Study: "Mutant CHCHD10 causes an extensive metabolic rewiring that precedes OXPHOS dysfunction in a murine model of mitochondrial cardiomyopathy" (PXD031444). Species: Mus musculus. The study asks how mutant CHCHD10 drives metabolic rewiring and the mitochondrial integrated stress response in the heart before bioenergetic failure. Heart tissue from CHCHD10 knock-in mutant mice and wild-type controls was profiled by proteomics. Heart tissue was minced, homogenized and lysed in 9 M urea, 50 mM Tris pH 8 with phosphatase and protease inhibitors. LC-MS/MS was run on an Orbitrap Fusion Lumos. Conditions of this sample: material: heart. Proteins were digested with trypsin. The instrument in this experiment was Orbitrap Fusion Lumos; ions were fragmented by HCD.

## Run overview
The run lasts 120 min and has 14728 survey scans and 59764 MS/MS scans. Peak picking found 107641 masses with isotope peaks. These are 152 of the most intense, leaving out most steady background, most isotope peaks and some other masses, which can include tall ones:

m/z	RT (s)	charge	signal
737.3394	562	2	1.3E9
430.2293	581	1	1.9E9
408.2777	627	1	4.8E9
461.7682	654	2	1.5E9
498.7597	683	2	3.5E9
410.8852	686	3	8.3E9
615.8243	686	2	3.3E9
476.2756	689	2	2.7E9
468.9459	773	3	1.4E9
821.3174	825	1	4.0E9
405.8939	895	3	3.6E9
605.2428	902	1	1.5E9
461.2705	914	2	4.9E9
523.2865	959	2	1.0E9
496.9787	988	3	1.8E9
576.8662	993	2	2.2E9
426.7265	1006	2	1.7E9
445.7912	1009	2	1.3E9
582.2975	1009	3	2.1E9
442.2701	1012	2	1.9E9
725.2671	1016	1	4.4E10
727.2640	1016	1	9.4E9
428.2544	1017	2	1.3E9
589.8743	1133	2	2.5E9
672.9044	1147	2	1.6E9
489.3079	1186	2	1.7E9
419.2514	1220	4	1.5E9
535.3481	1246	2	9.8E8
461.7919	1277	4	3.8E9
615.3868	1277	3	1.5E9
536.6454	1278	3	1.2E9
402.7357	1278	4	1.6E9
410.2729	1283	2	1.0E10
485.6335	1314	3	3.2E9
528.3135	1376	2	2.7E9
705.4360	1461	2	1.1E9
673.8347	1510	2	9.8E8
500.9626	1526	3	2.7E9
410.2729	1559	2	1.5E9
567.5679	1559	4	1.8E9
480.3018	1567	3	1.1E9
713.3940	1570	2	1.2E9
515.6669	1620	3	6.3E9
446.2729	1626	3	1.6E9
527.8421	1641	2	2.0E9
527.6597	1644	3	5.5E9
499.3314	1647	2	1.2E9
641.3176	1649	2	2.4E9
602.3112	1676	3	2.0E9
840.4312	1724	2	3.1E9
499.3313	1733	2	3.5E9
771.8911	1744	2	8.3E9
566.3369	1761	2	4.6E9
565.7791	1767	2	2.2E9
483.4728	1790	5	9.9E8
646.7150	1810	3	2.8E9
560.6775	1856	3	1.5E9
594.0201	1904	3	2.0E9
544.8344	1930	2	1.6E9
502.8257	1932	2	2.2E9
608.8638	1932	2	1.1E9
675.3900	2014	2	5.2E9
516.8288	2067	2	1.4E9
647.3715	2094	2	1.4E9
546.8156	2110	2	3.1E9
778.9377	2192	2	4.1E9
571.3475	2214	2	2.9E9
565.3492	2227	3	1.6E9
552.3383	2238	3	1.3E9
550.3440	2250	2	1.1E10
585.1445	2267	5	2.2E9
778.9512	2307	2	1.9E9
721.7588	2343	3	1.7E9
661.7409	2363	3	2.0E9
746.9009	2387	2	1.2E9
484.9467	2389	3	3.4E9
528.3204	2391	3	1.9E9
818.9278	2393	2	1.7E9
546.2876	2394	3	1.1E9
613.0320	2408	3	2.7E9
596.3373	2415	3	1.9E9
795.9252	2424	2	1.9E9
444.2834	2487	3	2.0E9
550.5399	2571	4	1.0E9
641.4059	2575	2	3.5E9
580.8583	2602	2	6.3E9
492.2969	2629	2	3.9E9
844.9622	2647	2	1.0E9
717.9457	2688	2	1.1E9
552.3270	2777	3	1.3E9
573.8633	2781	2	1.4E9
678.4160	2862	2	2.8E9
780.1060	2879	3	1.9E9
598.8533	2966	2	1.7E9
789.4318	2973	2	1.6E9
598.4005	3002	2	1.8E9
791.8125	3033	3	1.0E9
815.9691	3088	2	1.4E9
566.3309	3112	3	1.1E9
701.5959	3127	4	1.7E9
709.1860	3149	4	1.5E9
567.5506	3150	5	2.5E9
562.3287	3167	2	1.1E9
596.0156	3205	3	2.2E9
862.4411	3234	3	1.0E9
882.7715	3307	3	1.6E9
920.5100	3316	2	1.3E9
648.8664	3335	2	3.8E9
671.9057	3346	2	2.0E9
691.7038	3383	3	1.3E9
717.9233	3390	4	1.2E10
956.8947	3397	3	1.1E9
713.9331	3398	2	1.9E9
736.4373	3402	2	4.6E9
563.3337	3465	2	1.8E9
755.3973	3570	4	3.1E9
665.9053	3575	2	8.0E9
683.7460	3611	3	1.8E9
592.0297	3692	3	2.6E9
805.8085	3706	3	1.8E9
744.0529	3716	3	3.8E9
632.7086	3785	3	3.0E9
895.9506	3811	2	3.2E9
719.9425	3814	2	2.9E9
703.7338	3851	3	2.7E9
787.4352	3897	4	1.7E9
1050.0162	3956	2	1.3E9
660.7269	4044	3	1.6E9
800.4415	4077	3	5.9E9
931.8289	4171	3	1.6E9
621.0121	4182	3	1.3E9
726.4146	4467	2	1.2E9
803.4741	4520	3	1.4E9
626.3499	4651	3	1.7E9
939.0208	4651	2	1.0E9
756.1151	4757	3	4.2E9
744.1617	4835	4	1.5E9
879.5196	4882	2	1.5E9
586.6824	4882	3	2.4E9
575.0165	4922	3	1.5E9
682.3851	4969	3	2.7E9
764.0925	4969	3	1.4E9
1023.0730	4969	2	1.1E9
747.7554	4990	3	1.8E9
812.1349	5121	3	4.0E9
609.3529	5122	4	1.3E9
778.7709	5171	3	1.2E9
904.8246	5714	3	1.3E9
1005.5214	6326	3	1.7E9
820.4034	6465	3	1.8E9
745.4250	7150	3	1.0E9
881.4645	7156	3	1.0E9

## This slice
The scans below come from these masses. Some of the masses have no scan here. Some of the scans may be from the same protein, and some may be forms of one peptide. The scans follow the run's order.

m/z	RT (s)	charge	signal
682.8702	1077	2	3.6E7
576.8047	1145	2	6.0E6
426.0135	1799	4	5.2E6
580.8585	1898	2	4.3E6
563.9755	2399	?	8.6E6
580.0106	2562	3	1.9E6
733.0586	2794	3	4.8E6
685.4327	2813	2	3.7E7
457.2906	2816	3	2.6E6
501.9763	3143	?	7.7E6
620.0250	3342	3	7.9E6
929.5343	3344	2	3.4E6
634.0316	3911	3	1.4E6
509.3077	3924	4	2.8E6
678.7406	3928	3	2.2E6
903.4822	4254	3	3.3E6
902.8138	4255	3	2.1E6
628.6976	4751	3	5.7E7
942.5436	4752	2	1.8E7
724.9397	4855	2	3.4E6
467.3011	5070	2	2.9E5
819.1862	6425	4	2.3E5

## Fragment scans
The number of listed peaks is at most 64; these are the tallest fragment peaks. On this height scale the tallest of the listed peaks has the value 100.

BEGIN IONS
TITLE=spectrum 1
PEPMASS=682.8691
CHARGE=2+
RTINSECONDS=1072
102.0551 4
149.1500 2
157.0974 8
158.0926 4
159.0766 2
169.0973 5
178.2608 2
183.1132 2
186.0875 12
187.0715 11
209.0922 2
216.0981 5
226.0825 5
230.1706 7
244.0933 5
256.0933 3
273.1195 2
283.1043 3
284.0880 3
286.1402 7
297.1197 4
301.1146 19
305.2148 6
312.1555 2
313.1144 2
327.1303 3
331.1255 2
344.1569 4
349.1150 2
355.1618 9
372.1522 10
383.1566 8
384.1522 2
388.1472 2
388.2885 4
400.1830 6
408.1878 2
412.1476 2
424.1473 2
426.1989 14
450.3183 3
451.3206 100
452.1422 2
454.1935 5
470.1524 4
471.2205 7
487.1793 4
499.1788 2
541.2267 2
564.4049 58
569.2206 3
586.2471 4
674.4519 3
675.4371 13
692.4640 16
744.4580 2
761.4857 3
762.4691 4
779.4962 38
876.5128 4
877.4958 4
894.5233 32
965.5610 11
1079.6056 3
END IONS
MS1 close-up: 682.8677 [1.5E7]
Peptide call: VGENADSQIK(+304.21)
Probability: 99%
Ion assignments:
immonium E	102.0551
b(2)	157.0974
int(NA-CO)	158.0926
int(GE-CO)	159.0766
int(NA)	186.0875
int(GE)	187.0715
int(SQ)	216.0981
int(EN-H2O)	226.0825
int(EN)	244.0933
int(GEN-H2O)	283.1043
b(3)	286.1402
int(GEN)	301.1146
tag ion	305.2148
int(DSQ-H2O)	313.1144
int(DSQ)	331.1255
int(GENA)	372.1522
b(4)-NH3	383.1566
int(NADS)	388.1472
b(4)	400.1830
y(1)	451.3206
b(5)-NH3	454.1935
b(5)	471.2205
y(2)	564.4049
b(6)-NH3	569.2206
b(6)	586.2471
y(3)-H2O	674.4519
y(3)-NH3	675.4371
y(3)	692.4640
y(4)-H2O	761.4857
y(4)-NH3	762.4691
y(4)	779.4962
y(5)-H2O	876.5128
y(5)-NH3	877.4958
y(5)	894.5233
y(6)	965.5610
y(7)	1079.6056

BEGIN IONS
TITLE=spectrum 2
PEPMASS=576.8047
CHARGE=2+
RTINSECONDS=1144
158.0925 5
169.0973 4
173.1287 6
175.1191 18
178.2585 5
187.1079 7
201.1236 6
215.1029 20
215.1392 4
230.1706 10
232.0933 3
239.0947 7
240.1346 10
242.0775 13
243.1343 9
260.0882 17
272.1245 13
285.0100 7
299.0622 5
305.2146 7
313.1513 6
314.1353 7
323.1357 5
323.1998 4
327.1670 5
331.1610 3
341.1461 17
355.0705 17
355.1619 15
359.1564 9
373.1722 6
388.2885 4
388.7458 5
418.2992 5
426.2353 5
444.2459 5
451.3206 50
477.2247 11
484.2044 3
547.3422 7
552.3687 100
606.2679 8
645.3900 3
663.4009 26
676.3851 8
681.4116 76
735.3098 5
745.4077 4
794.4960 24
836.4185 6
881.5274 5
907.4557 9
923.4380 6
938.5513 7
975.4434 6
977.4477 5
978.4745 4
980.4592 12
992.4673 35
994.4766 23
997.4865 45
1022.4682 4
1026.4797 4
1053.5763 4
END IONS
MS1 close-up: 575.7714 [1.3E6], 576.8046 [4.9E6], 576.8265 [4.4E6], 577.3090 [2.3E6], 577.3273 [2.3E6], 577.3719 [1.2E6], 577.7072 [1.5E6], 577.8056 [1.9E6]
Peptide call: (+304.21)-IEEC(+57.02)AAR
Probability: 90%
Ion assignments:
y(1)-NH3	158.0925
y(1)	175.1191
tag ion	305.2146
y(6)-H2O 2+	359.1564
b(1)	418.2992
y(4)	477.2247
b(2)	547.3422
y(5)	606.2679
b(3)	676.3851
y(6)	735.3098
b(4)	836.4185
b(5)	907.4557

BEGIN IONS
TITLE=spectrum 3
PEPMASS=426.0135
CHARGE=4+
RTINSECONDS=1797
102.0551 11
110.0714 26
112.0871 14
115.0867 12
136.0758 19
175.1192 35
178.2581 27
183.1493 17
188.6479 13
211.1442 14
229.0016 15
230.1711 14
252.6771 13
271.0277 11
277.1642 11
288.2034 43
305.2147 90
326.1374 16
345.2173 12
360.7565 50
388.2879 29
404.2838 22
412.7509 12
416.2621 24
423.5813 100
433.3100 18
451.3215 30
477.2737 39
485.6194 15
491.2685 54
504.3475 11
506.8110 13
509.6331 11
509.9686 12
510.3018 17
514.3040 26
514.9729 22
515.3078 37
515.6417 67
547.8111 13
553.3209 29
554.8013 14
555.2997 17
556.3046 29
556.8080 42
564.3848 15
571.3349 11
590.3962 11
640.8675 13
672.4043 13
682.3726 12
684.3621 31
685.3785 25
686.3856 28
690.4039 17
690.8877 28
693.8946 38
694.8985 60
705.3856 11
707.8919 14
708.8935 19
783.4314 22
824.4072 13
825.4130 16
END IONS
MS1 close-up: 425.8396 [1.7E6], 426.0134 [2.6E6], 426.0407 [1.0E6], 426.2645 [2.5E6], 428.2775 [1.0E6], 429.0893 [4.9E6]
Peptide call: (+304.21)-VREYELRK(+304.21)
Probability: 99%
Ion assignments:
immonium E	102.0551
immonium R-NH3	112.0871
immonium Y	136.0758
tag ion	305.2147
b(3) 2+	345.2173
y(3) 2+	360.7565
b(1)	404.2838
y(1)-H2O	433.3100
y(1)	451.3215
b(5) 2+	491.2685
y(5) 2+	506.8110
b(6) 2+	547.8111
y(6) 2+	571.3349
y(2)-NH3	590.3962
y(7)-NH3 2+	640.8675
b(3)-NH3	672.4043

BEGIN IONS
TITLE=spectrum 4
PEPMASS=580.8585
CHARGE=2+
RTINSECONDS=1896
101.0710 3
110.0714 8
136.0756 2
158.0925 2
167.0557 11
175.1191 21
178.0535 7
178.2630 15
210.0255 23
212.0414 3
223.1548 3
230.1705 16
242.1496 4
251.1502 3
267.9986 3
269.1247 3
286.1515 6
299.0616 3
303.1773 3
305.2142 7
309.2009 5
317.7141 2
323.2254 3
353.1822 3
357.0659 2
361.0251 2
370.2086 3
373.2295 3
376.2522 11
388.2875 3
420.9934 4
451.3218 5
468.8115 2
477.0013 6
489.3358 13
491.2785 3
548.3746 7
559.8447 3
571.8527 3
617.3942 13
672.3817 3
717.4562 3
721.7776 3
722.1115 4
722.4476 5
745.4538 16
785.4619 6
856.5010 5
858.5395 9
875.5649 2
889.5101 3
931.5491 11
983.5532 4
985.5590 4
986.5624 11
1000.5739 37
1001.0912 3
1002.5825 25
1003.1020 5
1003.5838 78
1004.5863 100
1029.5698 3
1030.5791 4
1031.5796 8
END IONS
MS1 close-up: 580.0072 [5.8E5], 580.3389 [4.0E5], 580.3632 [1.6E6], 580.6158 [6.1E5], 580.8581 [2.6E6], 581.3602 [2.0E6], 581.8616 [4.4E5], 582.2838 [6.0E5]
Peptide call: (+304.21)-ALQQLQR
Probability: 99%
Ion assignments:
immonium Q	101.0710
y(1)-NH3	158.0925
y(1)	175.1191
y(2)-NH3	286.1515
y(2)	303.1773
tag ion	305.2142
b(1)	376.2522
b(2)	489.3358
prec-H2O 2+	571.8527
b(3)	617.3942
y(5)	672.3817
a(4)	717.4562
b(4)	745.4538
y(6)	785.4619
b(5)	858.5395

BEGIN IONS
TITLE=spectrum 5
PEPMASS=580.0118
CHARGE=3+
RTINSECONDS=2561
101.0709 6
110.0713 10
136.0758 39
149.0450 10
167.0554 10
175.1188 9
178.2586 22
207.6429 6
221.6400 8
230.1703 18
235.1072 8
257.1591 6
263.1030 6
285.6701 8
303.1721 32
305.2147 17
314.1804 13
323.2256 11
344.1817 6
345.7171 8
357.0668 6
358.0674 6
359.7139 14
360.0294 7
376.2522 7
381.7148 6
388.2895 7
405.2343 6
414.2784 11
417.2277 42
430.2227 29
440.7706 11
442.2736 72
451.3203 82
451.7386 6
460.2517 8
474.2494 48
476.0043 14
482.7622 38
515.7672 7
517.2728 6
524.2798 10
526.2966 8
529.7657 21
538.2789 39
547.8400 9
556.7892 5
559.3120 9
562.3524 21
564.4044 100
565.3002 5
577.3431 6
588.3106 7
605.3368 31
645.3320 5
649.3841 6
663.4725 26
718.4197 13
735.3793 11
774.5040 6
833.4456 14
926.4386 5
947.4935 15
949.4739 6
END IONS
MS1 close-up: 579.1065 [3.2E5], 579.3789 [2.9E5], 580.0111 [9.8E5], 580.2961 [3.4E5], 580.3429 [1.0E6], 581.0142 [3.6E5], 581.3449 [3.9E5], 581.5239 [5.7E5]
Peptide call: (+304.21)-HYLDNQVIK(+304.21)
Probability: 99%
Ion assignments:
immonium Q	101.0709
immonium H	110.0713
immonium Y	136.0758
b(1) 2+	221.6400
b(2) 2+	303.1721
tag ion	305.2147
b(3) 2+	359.7139
a(1)	414.2784
b(4) 2+	417.2277
b(1)	442.2736
y(1)	451.3203
b(5) 2+	474.2494
b(6)-NH3 2+	529.7657
b(6) 2+	538.2789
y(2)	564.4044
a(2)	577.3431
b(2)	605.3368
y(3)	663.4725
b(3)	718.4197
y(4)-NH3	774.5040
b(4)	833.4456
b(5)	947.4935

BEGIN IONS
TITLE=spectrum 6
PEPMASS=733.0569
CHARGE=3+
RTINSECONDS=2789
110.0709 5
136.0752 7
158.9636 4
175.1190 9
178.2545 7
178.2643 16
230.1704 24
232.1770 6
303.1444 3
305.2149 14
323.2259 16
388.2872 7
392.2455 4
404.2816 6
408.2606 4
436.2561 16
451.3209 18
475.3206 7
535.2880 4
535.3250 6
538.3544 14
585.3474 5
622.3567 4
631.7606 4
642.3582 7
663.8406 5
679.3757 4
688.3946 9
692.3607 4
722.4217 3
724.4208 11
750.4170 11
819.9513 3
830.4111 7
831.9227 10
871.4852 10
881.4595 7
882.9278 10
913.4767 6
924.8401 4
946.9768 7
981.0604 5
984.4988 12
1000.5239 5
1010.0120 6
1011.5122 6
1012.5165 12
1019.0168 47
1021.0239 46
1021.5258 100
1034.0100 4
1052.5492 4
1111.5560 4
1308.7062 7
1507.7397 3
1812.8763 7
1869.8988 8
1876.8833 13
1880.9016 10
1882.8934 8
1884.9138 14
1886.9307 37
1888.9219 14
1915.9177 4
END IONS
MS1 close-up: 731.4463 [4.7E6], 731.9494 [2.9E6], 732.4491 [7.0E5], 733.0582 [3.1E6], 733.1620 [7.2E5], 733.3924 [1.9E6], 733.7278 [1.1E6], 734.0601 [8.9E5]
Peptide call: (+304.21)-MVSGAYRQEFGESK(+304.21)
Probability: 99%
Ion assignments:
immonium Y	136.0752
tag ion	305.2149
a(1)	408.2606
b(1)	436.2561
y(1)	451.3209
b(7) 2+	535.2880
b(2)	535.3250
y(2)	538.3544
b(3)	622.3567
b(9) 2+	663.8406
b(4)	679.3757
a(5)	722.4217
y(4)	724.4208
b(5)	750.4170
b(12) 2+	830.4111
y(12) 2+	831.9227
y(5)	871.4852
y(13) 2+	881.4595
b(6)	913.4767
y(6)	1000.5239
b(7)-NH3	1052.5492
y(7)-NH3	1111.5560

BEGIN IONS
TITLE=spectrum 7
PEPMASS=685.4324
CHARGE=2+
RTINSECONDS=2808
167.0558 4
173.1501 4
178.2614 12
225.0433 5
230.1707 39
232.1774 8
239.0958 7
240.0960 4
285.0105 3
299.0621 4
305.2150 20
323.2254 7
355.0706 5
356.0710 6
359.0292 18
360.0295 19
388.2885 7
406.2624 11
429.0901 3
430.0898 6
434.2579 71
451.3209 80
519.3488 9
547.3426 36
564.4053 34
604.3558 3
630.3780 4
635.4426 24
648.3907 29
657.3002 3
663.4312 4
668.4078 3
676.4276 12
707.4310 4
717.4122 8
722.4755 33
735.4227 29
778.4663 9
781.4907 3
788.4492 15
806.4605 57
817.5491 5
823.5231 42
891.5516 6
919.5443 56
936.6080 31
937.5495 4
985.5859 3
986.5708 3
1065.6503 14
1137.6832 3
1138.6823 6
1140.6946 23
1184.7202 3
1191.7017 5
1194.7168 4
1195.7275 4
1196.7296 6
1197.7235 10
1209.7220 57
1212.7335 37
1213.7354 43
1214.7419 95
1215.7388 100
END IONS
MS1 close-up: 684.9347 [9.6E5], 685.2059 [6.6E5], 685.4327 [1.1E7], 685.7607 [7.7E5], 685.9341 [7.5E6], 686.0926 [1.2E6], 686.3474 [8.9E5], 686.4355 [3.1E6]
Peptide call: (+304.21)-EITSAIK(+304.21)
Probability: 99%
Ion assignments:
tag ion	305.2150
a(1)	406.2624
b(1)	434.2579
y(1)	451.3209
a(2)	519.3488
b(2)	547.3426
y(2)	564.4053
b(3)-H2O	630.3780
y(3)	635.4426
b(3)	648.3907
prec-H2O 2+	676.4276
a(4)	707.4310
b(4)-H2O	717.4122
y(4)	722.4755
b(4)	735.4227
a(5)	778.4663
b(5)-H2O	788.4492
b(5)	806.4605
y(5)	823.5231
a(6)	891.5516
b(6)	919.5443
y(6)	936.6080

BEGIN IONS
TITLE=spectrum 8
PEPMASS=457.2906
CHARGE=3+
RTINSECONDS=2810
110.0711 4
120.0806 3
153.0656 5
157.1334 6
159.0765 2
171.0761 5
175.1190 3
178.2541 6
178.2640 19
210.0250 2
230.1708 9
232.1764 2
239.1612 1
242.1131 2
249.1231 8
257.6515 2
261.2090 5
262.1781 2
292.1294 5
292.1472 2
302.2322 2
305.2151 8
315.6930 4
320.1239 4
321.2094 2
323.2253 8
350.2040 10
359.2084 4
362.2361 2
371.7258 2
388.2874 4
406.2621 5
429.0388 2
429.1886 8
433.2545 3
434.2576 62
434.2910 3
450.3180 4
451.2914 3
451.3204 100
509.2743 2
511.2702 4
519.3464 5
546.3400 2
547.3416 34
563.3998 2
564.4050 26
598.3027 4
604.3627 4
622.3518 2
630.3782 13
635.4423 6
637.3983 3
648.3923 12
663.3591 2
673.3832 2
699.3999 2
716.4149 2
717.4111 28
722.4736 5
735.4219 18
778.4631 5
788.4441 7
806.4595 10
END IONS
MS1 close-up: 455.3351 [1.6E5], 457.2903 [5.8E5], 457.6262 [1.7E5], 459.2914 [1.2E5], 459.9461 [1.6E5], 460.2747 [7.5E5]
The same neutral mass as scan 7, in a different charge state and at about the same time. Shared peaks include scan 7's b(2), b(3), b(4), b(5), y(1), y(2), y(3) and y(4).
Peptide call: (+304.21)-EITSAIK(+304.21)
Probability: 98%
Ion assignments:
int(SA)	159.0765
tag ion	305.2151
a(1)	406.2621
b(1)	434.2576
y(1)-NH3	434.2910
prec-H2O 3+	451.2914
y(1)	451.3204
a(2)	519.3464
b(2)	547.3416
y(2)	564.4050
b(3)-H2O	630.3782
y(3)	635.4423
b(3)	648.3923
b(4)-H2O	717.4111
y(4)	722.4736
b(4)	735.4219
a(5)	778.4631
b(5)-H2O	788.4441
b(5)	806.4595

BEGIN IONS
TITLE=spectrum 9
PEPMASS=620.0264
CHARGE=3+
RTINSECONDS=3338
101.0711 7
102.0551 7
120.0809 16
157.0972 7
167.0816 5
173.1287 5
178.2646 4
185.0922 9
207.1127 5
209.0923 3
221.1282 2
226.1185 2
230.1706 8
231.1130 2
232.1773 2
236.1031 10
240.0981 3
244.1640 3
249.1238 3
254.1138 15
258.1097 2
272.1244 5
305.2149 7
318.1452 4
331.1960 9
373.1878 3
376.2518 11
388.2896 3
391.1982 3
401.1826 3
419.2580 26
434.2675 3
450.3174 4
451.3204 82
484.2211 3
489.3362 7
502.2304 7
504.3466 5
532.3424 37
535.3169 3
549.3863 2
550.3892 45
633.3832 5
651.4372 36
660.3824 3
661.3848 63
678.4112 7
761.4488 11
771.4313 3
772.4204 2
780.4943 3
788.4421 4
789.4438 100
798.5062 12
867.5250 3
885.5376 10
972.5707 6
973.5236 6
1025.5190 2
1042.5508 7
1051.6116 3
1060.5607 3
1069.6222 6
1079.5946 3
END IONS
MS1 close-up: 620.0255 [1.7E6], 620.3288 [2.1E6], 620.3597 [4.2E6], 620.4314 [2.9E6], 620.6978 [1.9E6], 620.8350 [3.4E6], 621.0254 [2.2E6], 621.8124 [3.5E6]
Peptide call: (+304.21)-NLEQPSSFTVK(+304.21)
Probability: 99%
Ion assignments:
immonium Q	101.0711
immonium E	102.0551
immonium F	120.0809
int(PS-CO)	157.0972
int(PS-H2O)	167.0816
int(PS)	185.0922
int(FT-CO)	221.1282
int(QP)	226.1185
int(FT-H2O)	231.1130
int(EQ-H2O)	240.0981
int(FT)	249.1238
int(PSS-H2O)	254.1138
int(EQ)	258.1097
int(PSS)	272.1244
tag ion	305.2149
b(1)	419.2580
y(5)-H2O 2+	434.2675
y(1)	451.3204
a(2)	504.3466
b(2)	532.3424
y(7) 2+	535.3169
y(2)	550.3892
y(3)	651.4372
b(3)	661.3848
a(4)	761.4488
b(4)-H2O	771.4313
b(4)-NH3	772.4204
y(4)-H2O	780.4943
b(4)	789.4438
y(4)	798.5062
y(5)-H2O	867.5250
y(5)	885.5376
y(6)	972.5707
b(6)	973.5236
b(7)-H2O	1042.5508
y(7)-H2O	1051.6116
b(7)	1060.5607
y(7)	1069.6222

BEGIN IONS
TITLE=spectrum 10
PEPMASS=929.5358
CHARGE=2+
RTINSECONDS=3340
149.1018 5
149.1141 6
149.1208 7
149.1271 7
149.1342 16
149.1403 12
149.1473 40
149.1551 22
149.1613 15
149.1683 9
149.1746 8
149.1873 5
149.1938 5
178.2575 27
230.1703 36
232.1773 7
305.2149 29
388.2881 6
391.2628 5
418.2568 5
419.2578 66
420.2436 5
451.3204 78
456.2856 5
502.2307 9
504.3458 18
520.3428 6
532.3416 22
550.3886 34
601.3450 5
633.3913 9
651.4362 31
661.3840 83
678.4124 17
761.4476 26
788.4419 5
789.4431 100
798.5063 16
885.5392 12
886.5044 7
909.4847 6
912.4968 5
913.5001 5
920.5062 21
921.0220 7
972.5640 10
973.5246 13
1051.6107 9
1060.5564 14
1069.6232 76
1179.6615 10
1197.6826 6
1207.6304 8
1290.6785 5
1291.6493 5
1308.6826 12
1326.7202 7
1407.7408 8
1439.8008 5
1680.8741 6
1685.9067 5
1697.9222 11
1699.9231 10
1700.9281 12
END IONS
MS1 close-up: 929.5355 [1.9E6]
Same neutral mass as scan 9, in a different charge state and at about the same time. Recurring here: that scan's b(7), y(1), y(2), y(3), y(4), y(5), y(6) and y(7).
Peptide call: (+304.21)-NLEQPSSFTVK(+304.21)
Probability: 99%
Ion assignments:
tag ion	305.2149
a(1)	391.2628
b(1)	419.2578
y(1)	451.3204
a(2)	504.3458
b(2)	532.3416
y(2)	550.3886
a(3)	633.3913
y(3)	651.4362
b(3)	661.3840
a(4)	761.4476
b(4)	789.4431
y(4)	798.5063
y(5)	885.5392
b(5)	886.5044
prec-NH3 2+	921.0220
y(6)	972.5640
b(6)	973.5246
y(7)-H2O	1051.6107
b(7)	1060.5564
y(7)	1069.6232
y(8)-H2O	1179.6615
y(8)	1197.6826
b(8)	1207.6304
b(9)-H2O	1290.6785
b(9)-NH3	1291.6493
b(9)	1308.6826
y(9)	1326.7202
b(10)	1407.7408
y(10)	1439.8008

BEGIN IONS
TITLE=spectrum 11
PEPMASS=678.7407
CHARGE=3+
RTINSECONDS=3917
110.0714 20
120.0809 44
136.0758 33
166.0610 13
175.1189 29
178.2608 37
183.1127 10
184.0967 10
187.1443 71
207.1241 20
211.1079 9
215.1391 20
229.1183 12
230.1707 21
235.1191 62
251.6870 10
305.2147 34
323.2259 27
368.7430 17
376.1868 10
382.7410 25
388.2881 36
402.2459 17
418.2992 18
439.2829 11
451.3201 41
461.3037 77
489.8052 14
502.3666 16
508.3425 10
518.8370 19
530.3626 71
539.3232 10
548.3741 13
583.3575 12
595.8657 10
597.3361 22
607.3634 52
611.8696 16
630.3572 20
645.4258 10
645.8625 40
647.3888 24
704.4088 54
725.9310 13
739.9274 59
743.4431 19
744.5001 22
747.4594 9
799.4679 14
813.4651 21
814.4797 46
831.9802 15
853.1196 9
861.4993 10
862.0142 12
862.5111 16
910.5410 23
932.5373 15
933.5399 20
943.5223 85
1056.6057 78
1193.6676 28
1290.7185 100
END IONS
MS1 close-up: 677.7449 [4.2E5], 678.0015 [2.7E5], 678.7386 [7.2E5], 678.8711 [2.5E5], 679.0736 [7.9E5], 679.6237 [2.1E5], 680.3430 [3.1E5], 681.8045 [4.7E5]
Peptide call: TLPK(+304.21)PHLEAIVENLR
Probability: 99%
Ion assignments:
immonium H	110.0714
y(1)	175.1189
a(2)	187.1443
b(2)	215.1391
tag ion	305.2147
y(3)	402.2459
b(6) 2+	489.8052
y(10) 2+	597.3361
y(13) 3+	607.3634
y(5)	630.3572
y(11) 2+	645.8625
y(6)	743.4431
b(4)	744.5001
y(7)	814.4797
y(12) 2+	862.0142
y(12) 2+ 13C	862.5111
y(13) 2+	910.5410
y(8)	943.5223
y(9)	1056.6057
y(10)	1193.6676
y(11)	1290.7185

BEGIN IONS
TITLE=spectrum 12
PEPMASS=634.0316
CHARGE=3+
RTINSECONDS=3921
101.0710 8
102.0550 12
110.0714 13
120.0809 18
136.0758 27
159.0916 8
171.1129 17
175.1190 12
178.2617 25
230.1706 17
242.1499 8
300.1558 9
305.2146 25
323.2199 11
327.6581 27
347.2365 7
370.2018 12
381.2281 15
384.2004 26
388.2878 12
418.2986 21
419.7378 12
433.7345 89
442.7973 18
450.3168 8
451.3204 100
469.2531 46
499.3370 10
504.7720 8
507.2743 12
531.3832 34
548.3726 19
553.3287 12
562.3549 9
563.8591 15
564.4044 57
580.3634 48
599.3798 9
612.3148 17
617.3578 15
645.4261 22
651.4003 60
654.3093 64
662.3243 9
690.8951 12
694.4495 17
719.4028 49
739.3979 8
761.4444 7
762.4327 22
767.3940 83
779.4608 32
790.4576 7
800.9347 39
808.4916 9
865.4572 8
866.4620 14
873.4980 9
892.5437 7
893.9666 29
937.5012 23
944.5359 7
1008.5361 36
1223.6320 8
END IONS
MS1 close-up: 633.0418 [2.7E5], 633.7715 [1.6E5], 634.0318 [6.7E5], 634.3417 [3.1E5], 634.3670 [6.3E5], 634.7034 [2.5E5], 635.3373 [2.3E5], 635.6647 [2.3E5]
Peptide call: (+304.21)-SDM(+15.99)IVAAIQAEK(+304.21)
Probability: 99%
Ion assignments:
immonium Q	101.0710
immonium E	102.0550
int(VAA)	242.1499
tag ion	305.2146
y(4)-H2O 2+	381.2281
y(1)	451.3204
b(2)	507.2743
y(2)-H2O	562.3549
y(2)	580.3634
y(3)	651.4003
b(3)	654.3093
a(4)	739.3979
y(4)-H2O	761.4444
y(4)-NH3	762.4327
b(4)	767.3940
y(4)	779.4608
b(5)	866.4620
b(6)-CH4SO	873.4980
y(5)	892.5437
b(6)	937.5012
b(7)-CH4SO	944.5359
b(7)	1008.5361

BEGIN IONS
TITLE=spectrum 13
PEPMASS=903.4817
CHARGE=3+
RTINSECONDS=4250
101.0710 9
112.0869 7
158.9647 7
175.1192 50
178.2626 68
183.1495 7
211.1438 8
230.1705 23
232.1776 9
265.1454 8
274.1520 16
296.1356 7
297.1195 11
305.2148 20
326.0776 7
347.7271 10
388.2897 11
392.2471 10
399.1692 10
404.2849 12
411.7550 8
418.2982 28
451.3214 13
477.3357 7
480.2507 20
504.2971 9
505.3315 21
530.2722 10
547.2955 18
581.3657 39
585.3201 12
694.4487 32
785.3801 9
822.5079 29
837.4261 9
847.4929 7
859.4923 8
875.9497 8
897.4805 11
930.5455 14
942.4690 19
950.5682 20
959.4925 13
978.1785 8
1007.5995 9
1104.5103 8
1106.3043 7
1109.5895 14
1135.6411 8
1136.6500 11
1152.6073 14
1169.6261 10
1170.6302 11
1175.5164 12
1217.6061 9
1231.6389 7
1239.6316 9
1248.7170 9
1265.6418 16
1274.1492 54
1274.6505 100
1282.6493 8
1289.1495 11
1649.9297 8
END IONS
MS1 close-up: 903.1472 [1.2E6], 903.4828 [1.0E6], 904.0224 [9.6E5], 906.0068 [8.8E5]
Peptide call: (+304.21)-LYLQQGQLC(+57.02)EPLPSLDESRR via the M+2 peak
Probability: 99%
Ion assignments:
immonium Q	101.0710
immonium R-NH3	112.0869
y(1)	175.1192
y(4)-H2O 2+	265.1454
y(4) 2+	274.1520
tag ion	305.2148
b(1)	418.2982
y(8) 2+	480.2507
y(4)-NH3	530.2722
y(4)	547.2955
b(2)	581.3657
y(10) 2+	585.3201
b(3)	694.4487
b(4)	822.5079
y(8)-NH3	942.4690
b(5)	950.5682
y(8)	959.4925
b(6)	1007.5995
b(7)	1135.6411
b(7) 13C	1136.6500
y(10)-NH3	1152.6073
y(10)	1169.6261
y(10) 13C	1170.6302
b(8)	1248.7170

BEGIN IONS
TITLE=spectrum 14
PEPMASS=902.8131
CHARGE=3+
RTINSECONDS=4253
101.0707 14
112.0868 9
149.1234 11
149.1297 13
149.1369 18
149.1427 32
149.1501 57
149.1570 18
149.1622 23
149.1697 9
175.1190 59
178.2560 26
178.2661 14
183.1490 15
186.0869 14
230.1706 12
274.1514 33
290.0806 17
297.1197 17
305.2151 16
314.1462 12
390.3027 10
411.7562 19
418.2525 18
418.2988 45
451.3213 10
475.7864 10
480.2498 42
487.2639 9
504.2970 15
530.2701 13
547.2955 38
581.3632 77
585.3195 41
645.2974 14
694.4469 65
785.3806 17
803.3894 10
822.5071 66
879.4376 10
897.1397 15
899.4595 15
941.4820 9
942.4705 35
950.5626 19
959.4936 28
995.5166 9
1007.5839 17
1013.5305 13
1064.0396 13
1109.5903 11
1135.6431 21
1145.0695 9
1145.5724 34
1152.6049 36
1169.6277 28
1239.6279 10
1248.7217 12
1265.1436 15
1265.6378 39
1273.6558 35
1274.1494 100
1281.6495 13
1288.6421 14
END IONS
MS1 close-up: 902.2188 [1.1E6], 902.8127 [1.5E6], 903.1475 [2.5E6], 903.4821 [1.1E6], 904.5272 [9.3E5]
Peptide call: (+304.21)-LYLQQGQLC(+57.02)EPLPSLDESRR
Probability: 99%
Ion assignments:
immonium Q	101.0707
immonium R-NH3	112.0868
y(1)	175.1190
int(QG)	186.0869
y(4) 2+	274.1514
int(C(+57.02)E)	290.0806
tag ion	305.2151
int(QQG)	314.1462
a(1)	390.3027
y(3)	418.2525
b(1)	418.2988
y(8) 2+	480.2498
y(4)-NH3	530.2701
y(4)	547.2955
b(2)	581.3632
y(10) 2+	585.3195
y(5)-NH3	645.2974
b(3)	694.4469
b(4)	822.5071
prec-NH3 3+	897.1397
y(8)-H2O	941.4820
y(8)-NH3	942.4705
b(5)	950.5626
y(8)	959.4936
b(6)	1007.5839
b(7)	1135.6431
y(19) 2+	1145.0695
y(10)-NH3	1152.6049
y(10)	1169.6277
b(8)	1248.7217
y(11)-NH3	1281.6495

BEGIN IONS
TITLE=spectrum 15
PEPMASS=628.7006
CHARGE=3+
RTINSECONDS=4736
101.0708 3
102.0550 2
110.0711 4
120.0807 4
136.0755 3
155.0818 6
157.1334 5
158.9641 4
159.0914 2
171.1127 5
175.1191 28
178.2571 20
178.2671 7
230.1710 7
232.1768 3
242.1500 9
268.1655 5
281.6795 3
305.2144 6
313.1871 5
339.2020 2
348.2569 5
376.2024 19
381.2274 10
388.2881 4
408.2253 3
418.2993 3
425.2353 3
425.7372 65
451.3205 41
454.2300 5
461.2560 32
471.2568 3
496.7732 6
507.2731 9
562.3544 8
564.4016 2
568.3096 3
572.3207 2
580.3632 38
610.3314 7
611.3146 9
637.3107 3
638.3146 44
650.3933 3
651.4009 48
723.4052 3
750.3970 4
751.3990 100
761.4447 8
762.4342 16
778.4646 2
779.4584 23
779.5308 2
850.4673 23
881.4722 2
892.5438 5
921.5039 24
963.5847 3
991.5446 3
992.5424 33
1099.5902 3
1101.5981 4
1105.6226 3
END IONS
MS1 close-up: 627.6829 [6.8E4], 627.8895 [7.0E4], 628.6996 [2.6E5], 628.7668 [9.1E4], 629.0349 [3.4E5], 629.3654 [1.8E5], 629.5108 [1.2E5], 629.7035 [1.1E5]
Compared with scan 12, this peptide measures about 15.99 Da lighter. Recurring here: scan 12's b(2), y(1), y(2), y(3), y(4) and y(5). Shifted by that mass: that scan's b(3) to 638.3146, b(4) to 751.3990, b(5) to 850.4673, b(6) to 921.5039, b(7) to 992.5424.
Peptide call: (+304.21)-SDMIVAAIQAEK(+304.21)
Probability: 99%
Ion assignments:
immonium Q	101.0708
immonium E	102.0550
int(VA)	171.1127
int(IQ)	242.1500
y(2)-H2O 2+	281.6795
tag ion	305.2144
int(AIQ)	313.1871
y(4)-H2O 2+	381.2274
y(1)	451.3205
b(2)	507.2731
y(2)-H2O	562.3544
y(2)	580.3632
b(3)	638.3146
y(3)	651.4009
a(4)	723.4052
b(4)	751.3990
y(4)-H2O	761.4447
y(4)-NH3	762.4342
y(4)	779.4584
b(5)	850.4673
y(5)	892.5438
b(6)	921.5039
y(6)	963.5847
b(7)	992.5424
b(8)	1105.6226

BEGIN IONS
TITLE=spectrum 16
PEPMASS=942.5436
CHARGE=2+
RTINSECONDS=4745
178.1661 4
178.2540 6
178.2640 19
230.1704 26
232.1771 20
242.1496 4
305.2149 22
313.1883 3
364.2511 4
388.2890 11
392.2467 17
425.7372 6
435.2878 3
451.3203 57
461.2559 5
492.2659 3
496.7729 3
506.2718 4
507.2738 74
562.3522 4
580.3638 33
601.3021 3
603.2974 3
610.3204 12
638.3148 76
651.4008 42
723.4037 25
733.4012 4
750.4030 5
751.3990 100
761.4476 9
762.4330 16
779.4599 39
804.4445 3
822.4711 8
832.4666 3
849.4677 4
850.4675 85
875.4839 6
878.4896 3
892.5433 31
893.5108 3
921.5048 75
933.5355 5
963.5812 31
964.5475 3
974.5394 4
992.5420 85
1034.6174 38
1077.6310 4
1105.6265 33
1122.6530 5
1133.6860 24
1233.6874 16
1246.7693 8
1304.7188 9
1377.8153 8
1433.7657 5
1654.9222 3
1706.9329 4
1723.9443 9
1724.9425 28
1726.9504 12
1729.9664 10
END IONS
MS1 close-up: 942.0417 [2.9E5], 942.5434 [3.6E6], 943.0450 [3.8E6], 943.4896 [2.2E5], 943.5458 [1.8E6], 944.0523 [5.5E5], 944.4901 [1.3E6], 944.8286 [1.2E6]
Same neutral mass as scan 15, in a different charge state and at about the same time. The peaks in common include scan 15's b(7), b(8), y(1), y(2), y(3), y(4), y(5) and y(6).
Peptide call: (+304.21)-SDMIVAAIQAEK(+304.21)
Probability: 99%
Ion assignments:
int(IQ)	242.1496
tag ion	305.2149
int(AIQ)	313.1883
a(1)	364.2511
b(1)	392.2467
y(1)	451.3203
b(2)	507.2738
y(2)-H2O	562.3522
y(2)	580.3638
a(3)	610.3204
b(3)	638.3148
y(3)	651.4008
a(4)	723.4037
b(4)	751.3990
y(4)-H2O	761.4476
y(4)-NH3	762.4330
y(4)	779.4599
a(5)	822.4711
b(5)	850.4675
y(5)	892.5433
a(6)	893.5108
b(6)	921.5048
prec-H2O 2+	933.5355
y(6)	963.5812
a(7)	964.5475
b(7)-H2O	974.5394
b(7)	992.5420
y(7)	1034.6174
a(8)	1077.6310
b(8)	1105.6265
y(8)	1133.6860
b(9)	1233.6874
y(9)	1246.7693
b(10)	1304.7188
y(10)	1377.8153
b(11)	1433.7657

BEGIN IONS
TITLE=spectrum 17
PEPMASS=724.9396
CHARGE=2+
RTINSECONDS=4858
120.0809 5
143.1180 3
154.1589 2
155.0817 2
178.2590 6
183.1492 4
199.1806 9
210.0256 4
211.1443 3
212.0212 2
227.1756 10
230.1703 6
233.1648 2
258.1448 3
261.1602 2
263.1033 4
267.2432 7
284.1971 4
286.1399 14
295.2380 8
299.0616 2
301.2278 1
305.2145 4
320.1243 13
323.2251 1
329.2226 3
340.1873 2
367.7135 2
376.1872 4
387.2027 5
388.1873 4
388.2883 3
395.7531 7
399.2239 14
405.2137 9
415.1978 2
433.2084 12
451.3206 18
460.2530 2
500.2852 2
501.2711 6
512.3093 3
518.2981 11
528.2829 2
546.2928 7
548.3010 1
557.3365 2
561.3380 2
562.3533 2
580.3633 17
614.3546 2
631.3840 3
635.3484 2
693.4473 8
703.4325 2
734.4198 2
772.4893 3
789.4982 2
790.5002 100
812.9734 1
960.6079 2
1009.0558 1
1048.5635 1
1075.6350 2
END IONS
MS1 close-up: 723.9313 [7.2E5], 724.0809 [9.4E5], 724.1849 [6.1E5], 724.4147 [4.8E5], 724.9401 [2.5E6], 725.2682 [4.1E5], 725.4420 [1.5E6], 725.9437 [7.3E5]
Peptide call: ILFDGIPLEK(+304.21)
Probability: 99%
Ion assignments:
immonium F	120.0809
int(IP-CO)	183.1492
a(2)	199.1806
int(IP)	211.1443
b(2)	227.1756
int(LF-CO)	233.1648
int(LF)	261.1602
int(FD)	263.1033
int(DGI)	286.1399
tag ion	305.2145
int(FDG)	320.1243
int(PLE)	340.1873
int(LFD)	376.1872
int(LFDG)	433.2084
y(1)	451.3206
a(5)	518.2981
b(5)-H2O	528.2829
b(5)	546.2928
y(2)-H2O	562.3533
y(2)	580.3633
y(3)	693.4473
y(4)-H2O	772.4893
y(4)	790.5002
y(6)	960.6079
y(7)	1075.6350

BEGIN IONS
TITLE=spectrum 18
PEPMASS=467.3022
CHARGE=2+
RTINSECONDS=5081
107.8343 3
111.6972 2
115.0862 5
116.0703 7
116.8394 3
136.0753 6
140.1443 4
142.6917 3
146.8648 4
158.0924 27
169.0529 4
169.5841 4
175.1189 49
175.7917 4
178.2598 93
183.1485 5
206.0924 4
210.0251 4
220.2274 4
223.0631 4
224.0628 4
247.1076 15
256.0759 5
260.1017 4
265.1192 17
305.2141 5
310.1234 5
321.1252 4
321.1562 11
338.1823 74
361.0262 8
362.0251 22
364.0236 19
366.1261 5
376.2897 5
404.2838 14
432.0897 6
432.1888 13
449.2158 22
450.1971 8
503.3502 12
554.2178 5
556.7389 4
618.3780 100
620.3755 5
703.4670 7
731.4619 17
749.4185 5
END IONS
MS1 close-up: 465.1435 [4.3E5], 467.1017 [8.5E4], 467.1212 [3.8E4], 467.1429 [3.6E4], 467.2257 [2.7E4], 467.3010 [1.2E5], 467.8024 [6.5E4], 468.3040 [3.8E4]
Peptide call: no confident match

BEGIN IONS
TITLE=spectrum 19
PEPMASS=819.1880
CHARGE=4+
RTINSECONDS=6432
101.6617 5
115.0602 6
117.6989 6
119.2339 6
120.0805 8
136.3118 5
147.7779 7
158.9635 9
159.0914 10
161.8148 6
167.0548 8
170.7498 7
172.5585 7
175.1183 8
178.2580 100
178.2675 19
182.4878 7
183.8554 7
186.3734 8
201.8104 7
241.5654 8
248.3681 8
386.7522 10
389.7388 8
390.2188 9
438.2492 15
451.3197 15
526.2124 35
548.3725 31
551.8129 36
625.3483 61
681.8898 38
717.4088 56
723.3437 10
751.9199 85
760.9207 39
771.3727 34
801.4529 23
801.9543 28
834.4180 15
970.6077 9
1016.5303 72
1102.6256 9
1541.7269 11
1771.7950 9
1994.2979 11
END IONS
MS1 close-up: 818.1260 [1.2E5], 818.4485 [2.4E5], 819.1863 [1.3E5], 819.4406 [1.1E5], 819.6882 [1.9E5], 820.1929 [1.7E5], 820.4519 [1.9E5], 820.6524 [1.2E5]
Peptide call: (+304.21)-LRDADVQFLASVLPPDTDPAFFEHLR
Probability: 90%
Ion assignments:
immonium F	120.0805
y(1)	175.1183
b(5) 2+	438.2492
int(PPDTD)	526.2124
b(7) 2+	551.8129
b(8) 2+	625.3483
b(9) 2+	681.8898
b(10) 2+	717.4088
b(11)-H2O 2+	751.9199
b(11) 2+	760.9207
y(13) 2+	771.3727
b(12)-H2O 2+	801.4529
b(12)-H2O 2+ 13C	801.9543
y(8)	1016.5303
b(7)	1102.6256
y(13)	1541.7269

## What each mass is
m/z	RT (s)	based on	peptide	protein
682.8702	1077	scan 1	VGENADSQIK(+304.21)	H1-0
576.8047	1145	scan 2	(+304.21)-IEEC(+57.02)AAR	Mmut
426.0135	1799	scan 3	(+304.21)-VREYELRK(+304.21)	Rpl11
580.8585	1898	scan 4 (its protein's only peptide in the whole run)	(+304.21)-ALQQLQR	Gpx7 (rests on one peptide)
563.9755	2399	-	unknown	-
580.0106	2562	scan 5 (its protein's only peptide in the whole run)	(+304.21)-HYLDNQVIK(+304.21)	Sfxn4 (rests on one peptide)
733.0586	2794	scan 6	(+304.21)-MVSGAYRQEFGESK(+304.21)	Mmut
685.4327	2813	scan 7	(+304.21)-EITSAIK(+304.21)	Mmut
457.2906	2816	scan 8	(+304.21)-EITSAIK(+304.21)	Mmut
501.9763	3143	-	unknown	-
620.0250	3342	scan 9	(+304.21)-NLEQPSSFTVK(+304.21)	Cdh5
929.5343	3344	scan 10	(+304.21)-NLEQPSSFTVK(+304.21)	Cdh5
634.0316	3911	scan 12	(+304.21)-SDM(+15.99)IVAAIQAEK(+304.21)	H1-0
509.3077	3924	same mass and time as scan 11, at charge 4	TLPK(+304.21)PHLEAIVENLR	Pfkl
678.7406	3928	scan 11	TLPK(+304.21)PHLEAIVENLR	Pfkl
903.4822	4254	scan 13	(+304.21)-LYLQQGQLC(+57.02)EPLPSLDESRR via the M+2 peak	Naprt
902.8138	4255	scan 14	(+304.21)-LYLQQGQLC(+57.02)EPLPSLDESRR	Naprt
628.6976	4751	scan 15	(+304.21)-SDMIVAAIQAEK(+304.21)	H1-0
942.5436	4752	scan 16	(+304.21)-SDMIVAAIQAEK(+304.21)	H1-0
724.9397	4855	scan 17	ILFDGIPLEK(+304.21)	Mmut
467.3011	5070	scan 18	unknown	-
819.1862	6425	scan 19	(+304.21)-LRDADVQFLASVLPPDTDPAFFEHLR	Naprt

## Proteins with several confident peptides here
- Scans 1, 12, 15 and 16: 2 peptides of Histone H1.0 (H1-0, P10922). These scans cover residues 29-40 and 60-69 of its 194 residues.
- Scans 2, 6, 7, 8 and 17: 4 peptides of Methylmalonyl-CoA mutase, mitochondrial (Mmut, P16332). These scans cover residues 170-179, 466-472 and 580-600 of its 748 residues.
- Scans 13, 14 and 19: 2 peptides of Nicotinate phosphoribosyltransferase (Naprt, Q8CC86). These scans cover residues 72-97 and 476-495 of its 538 residues.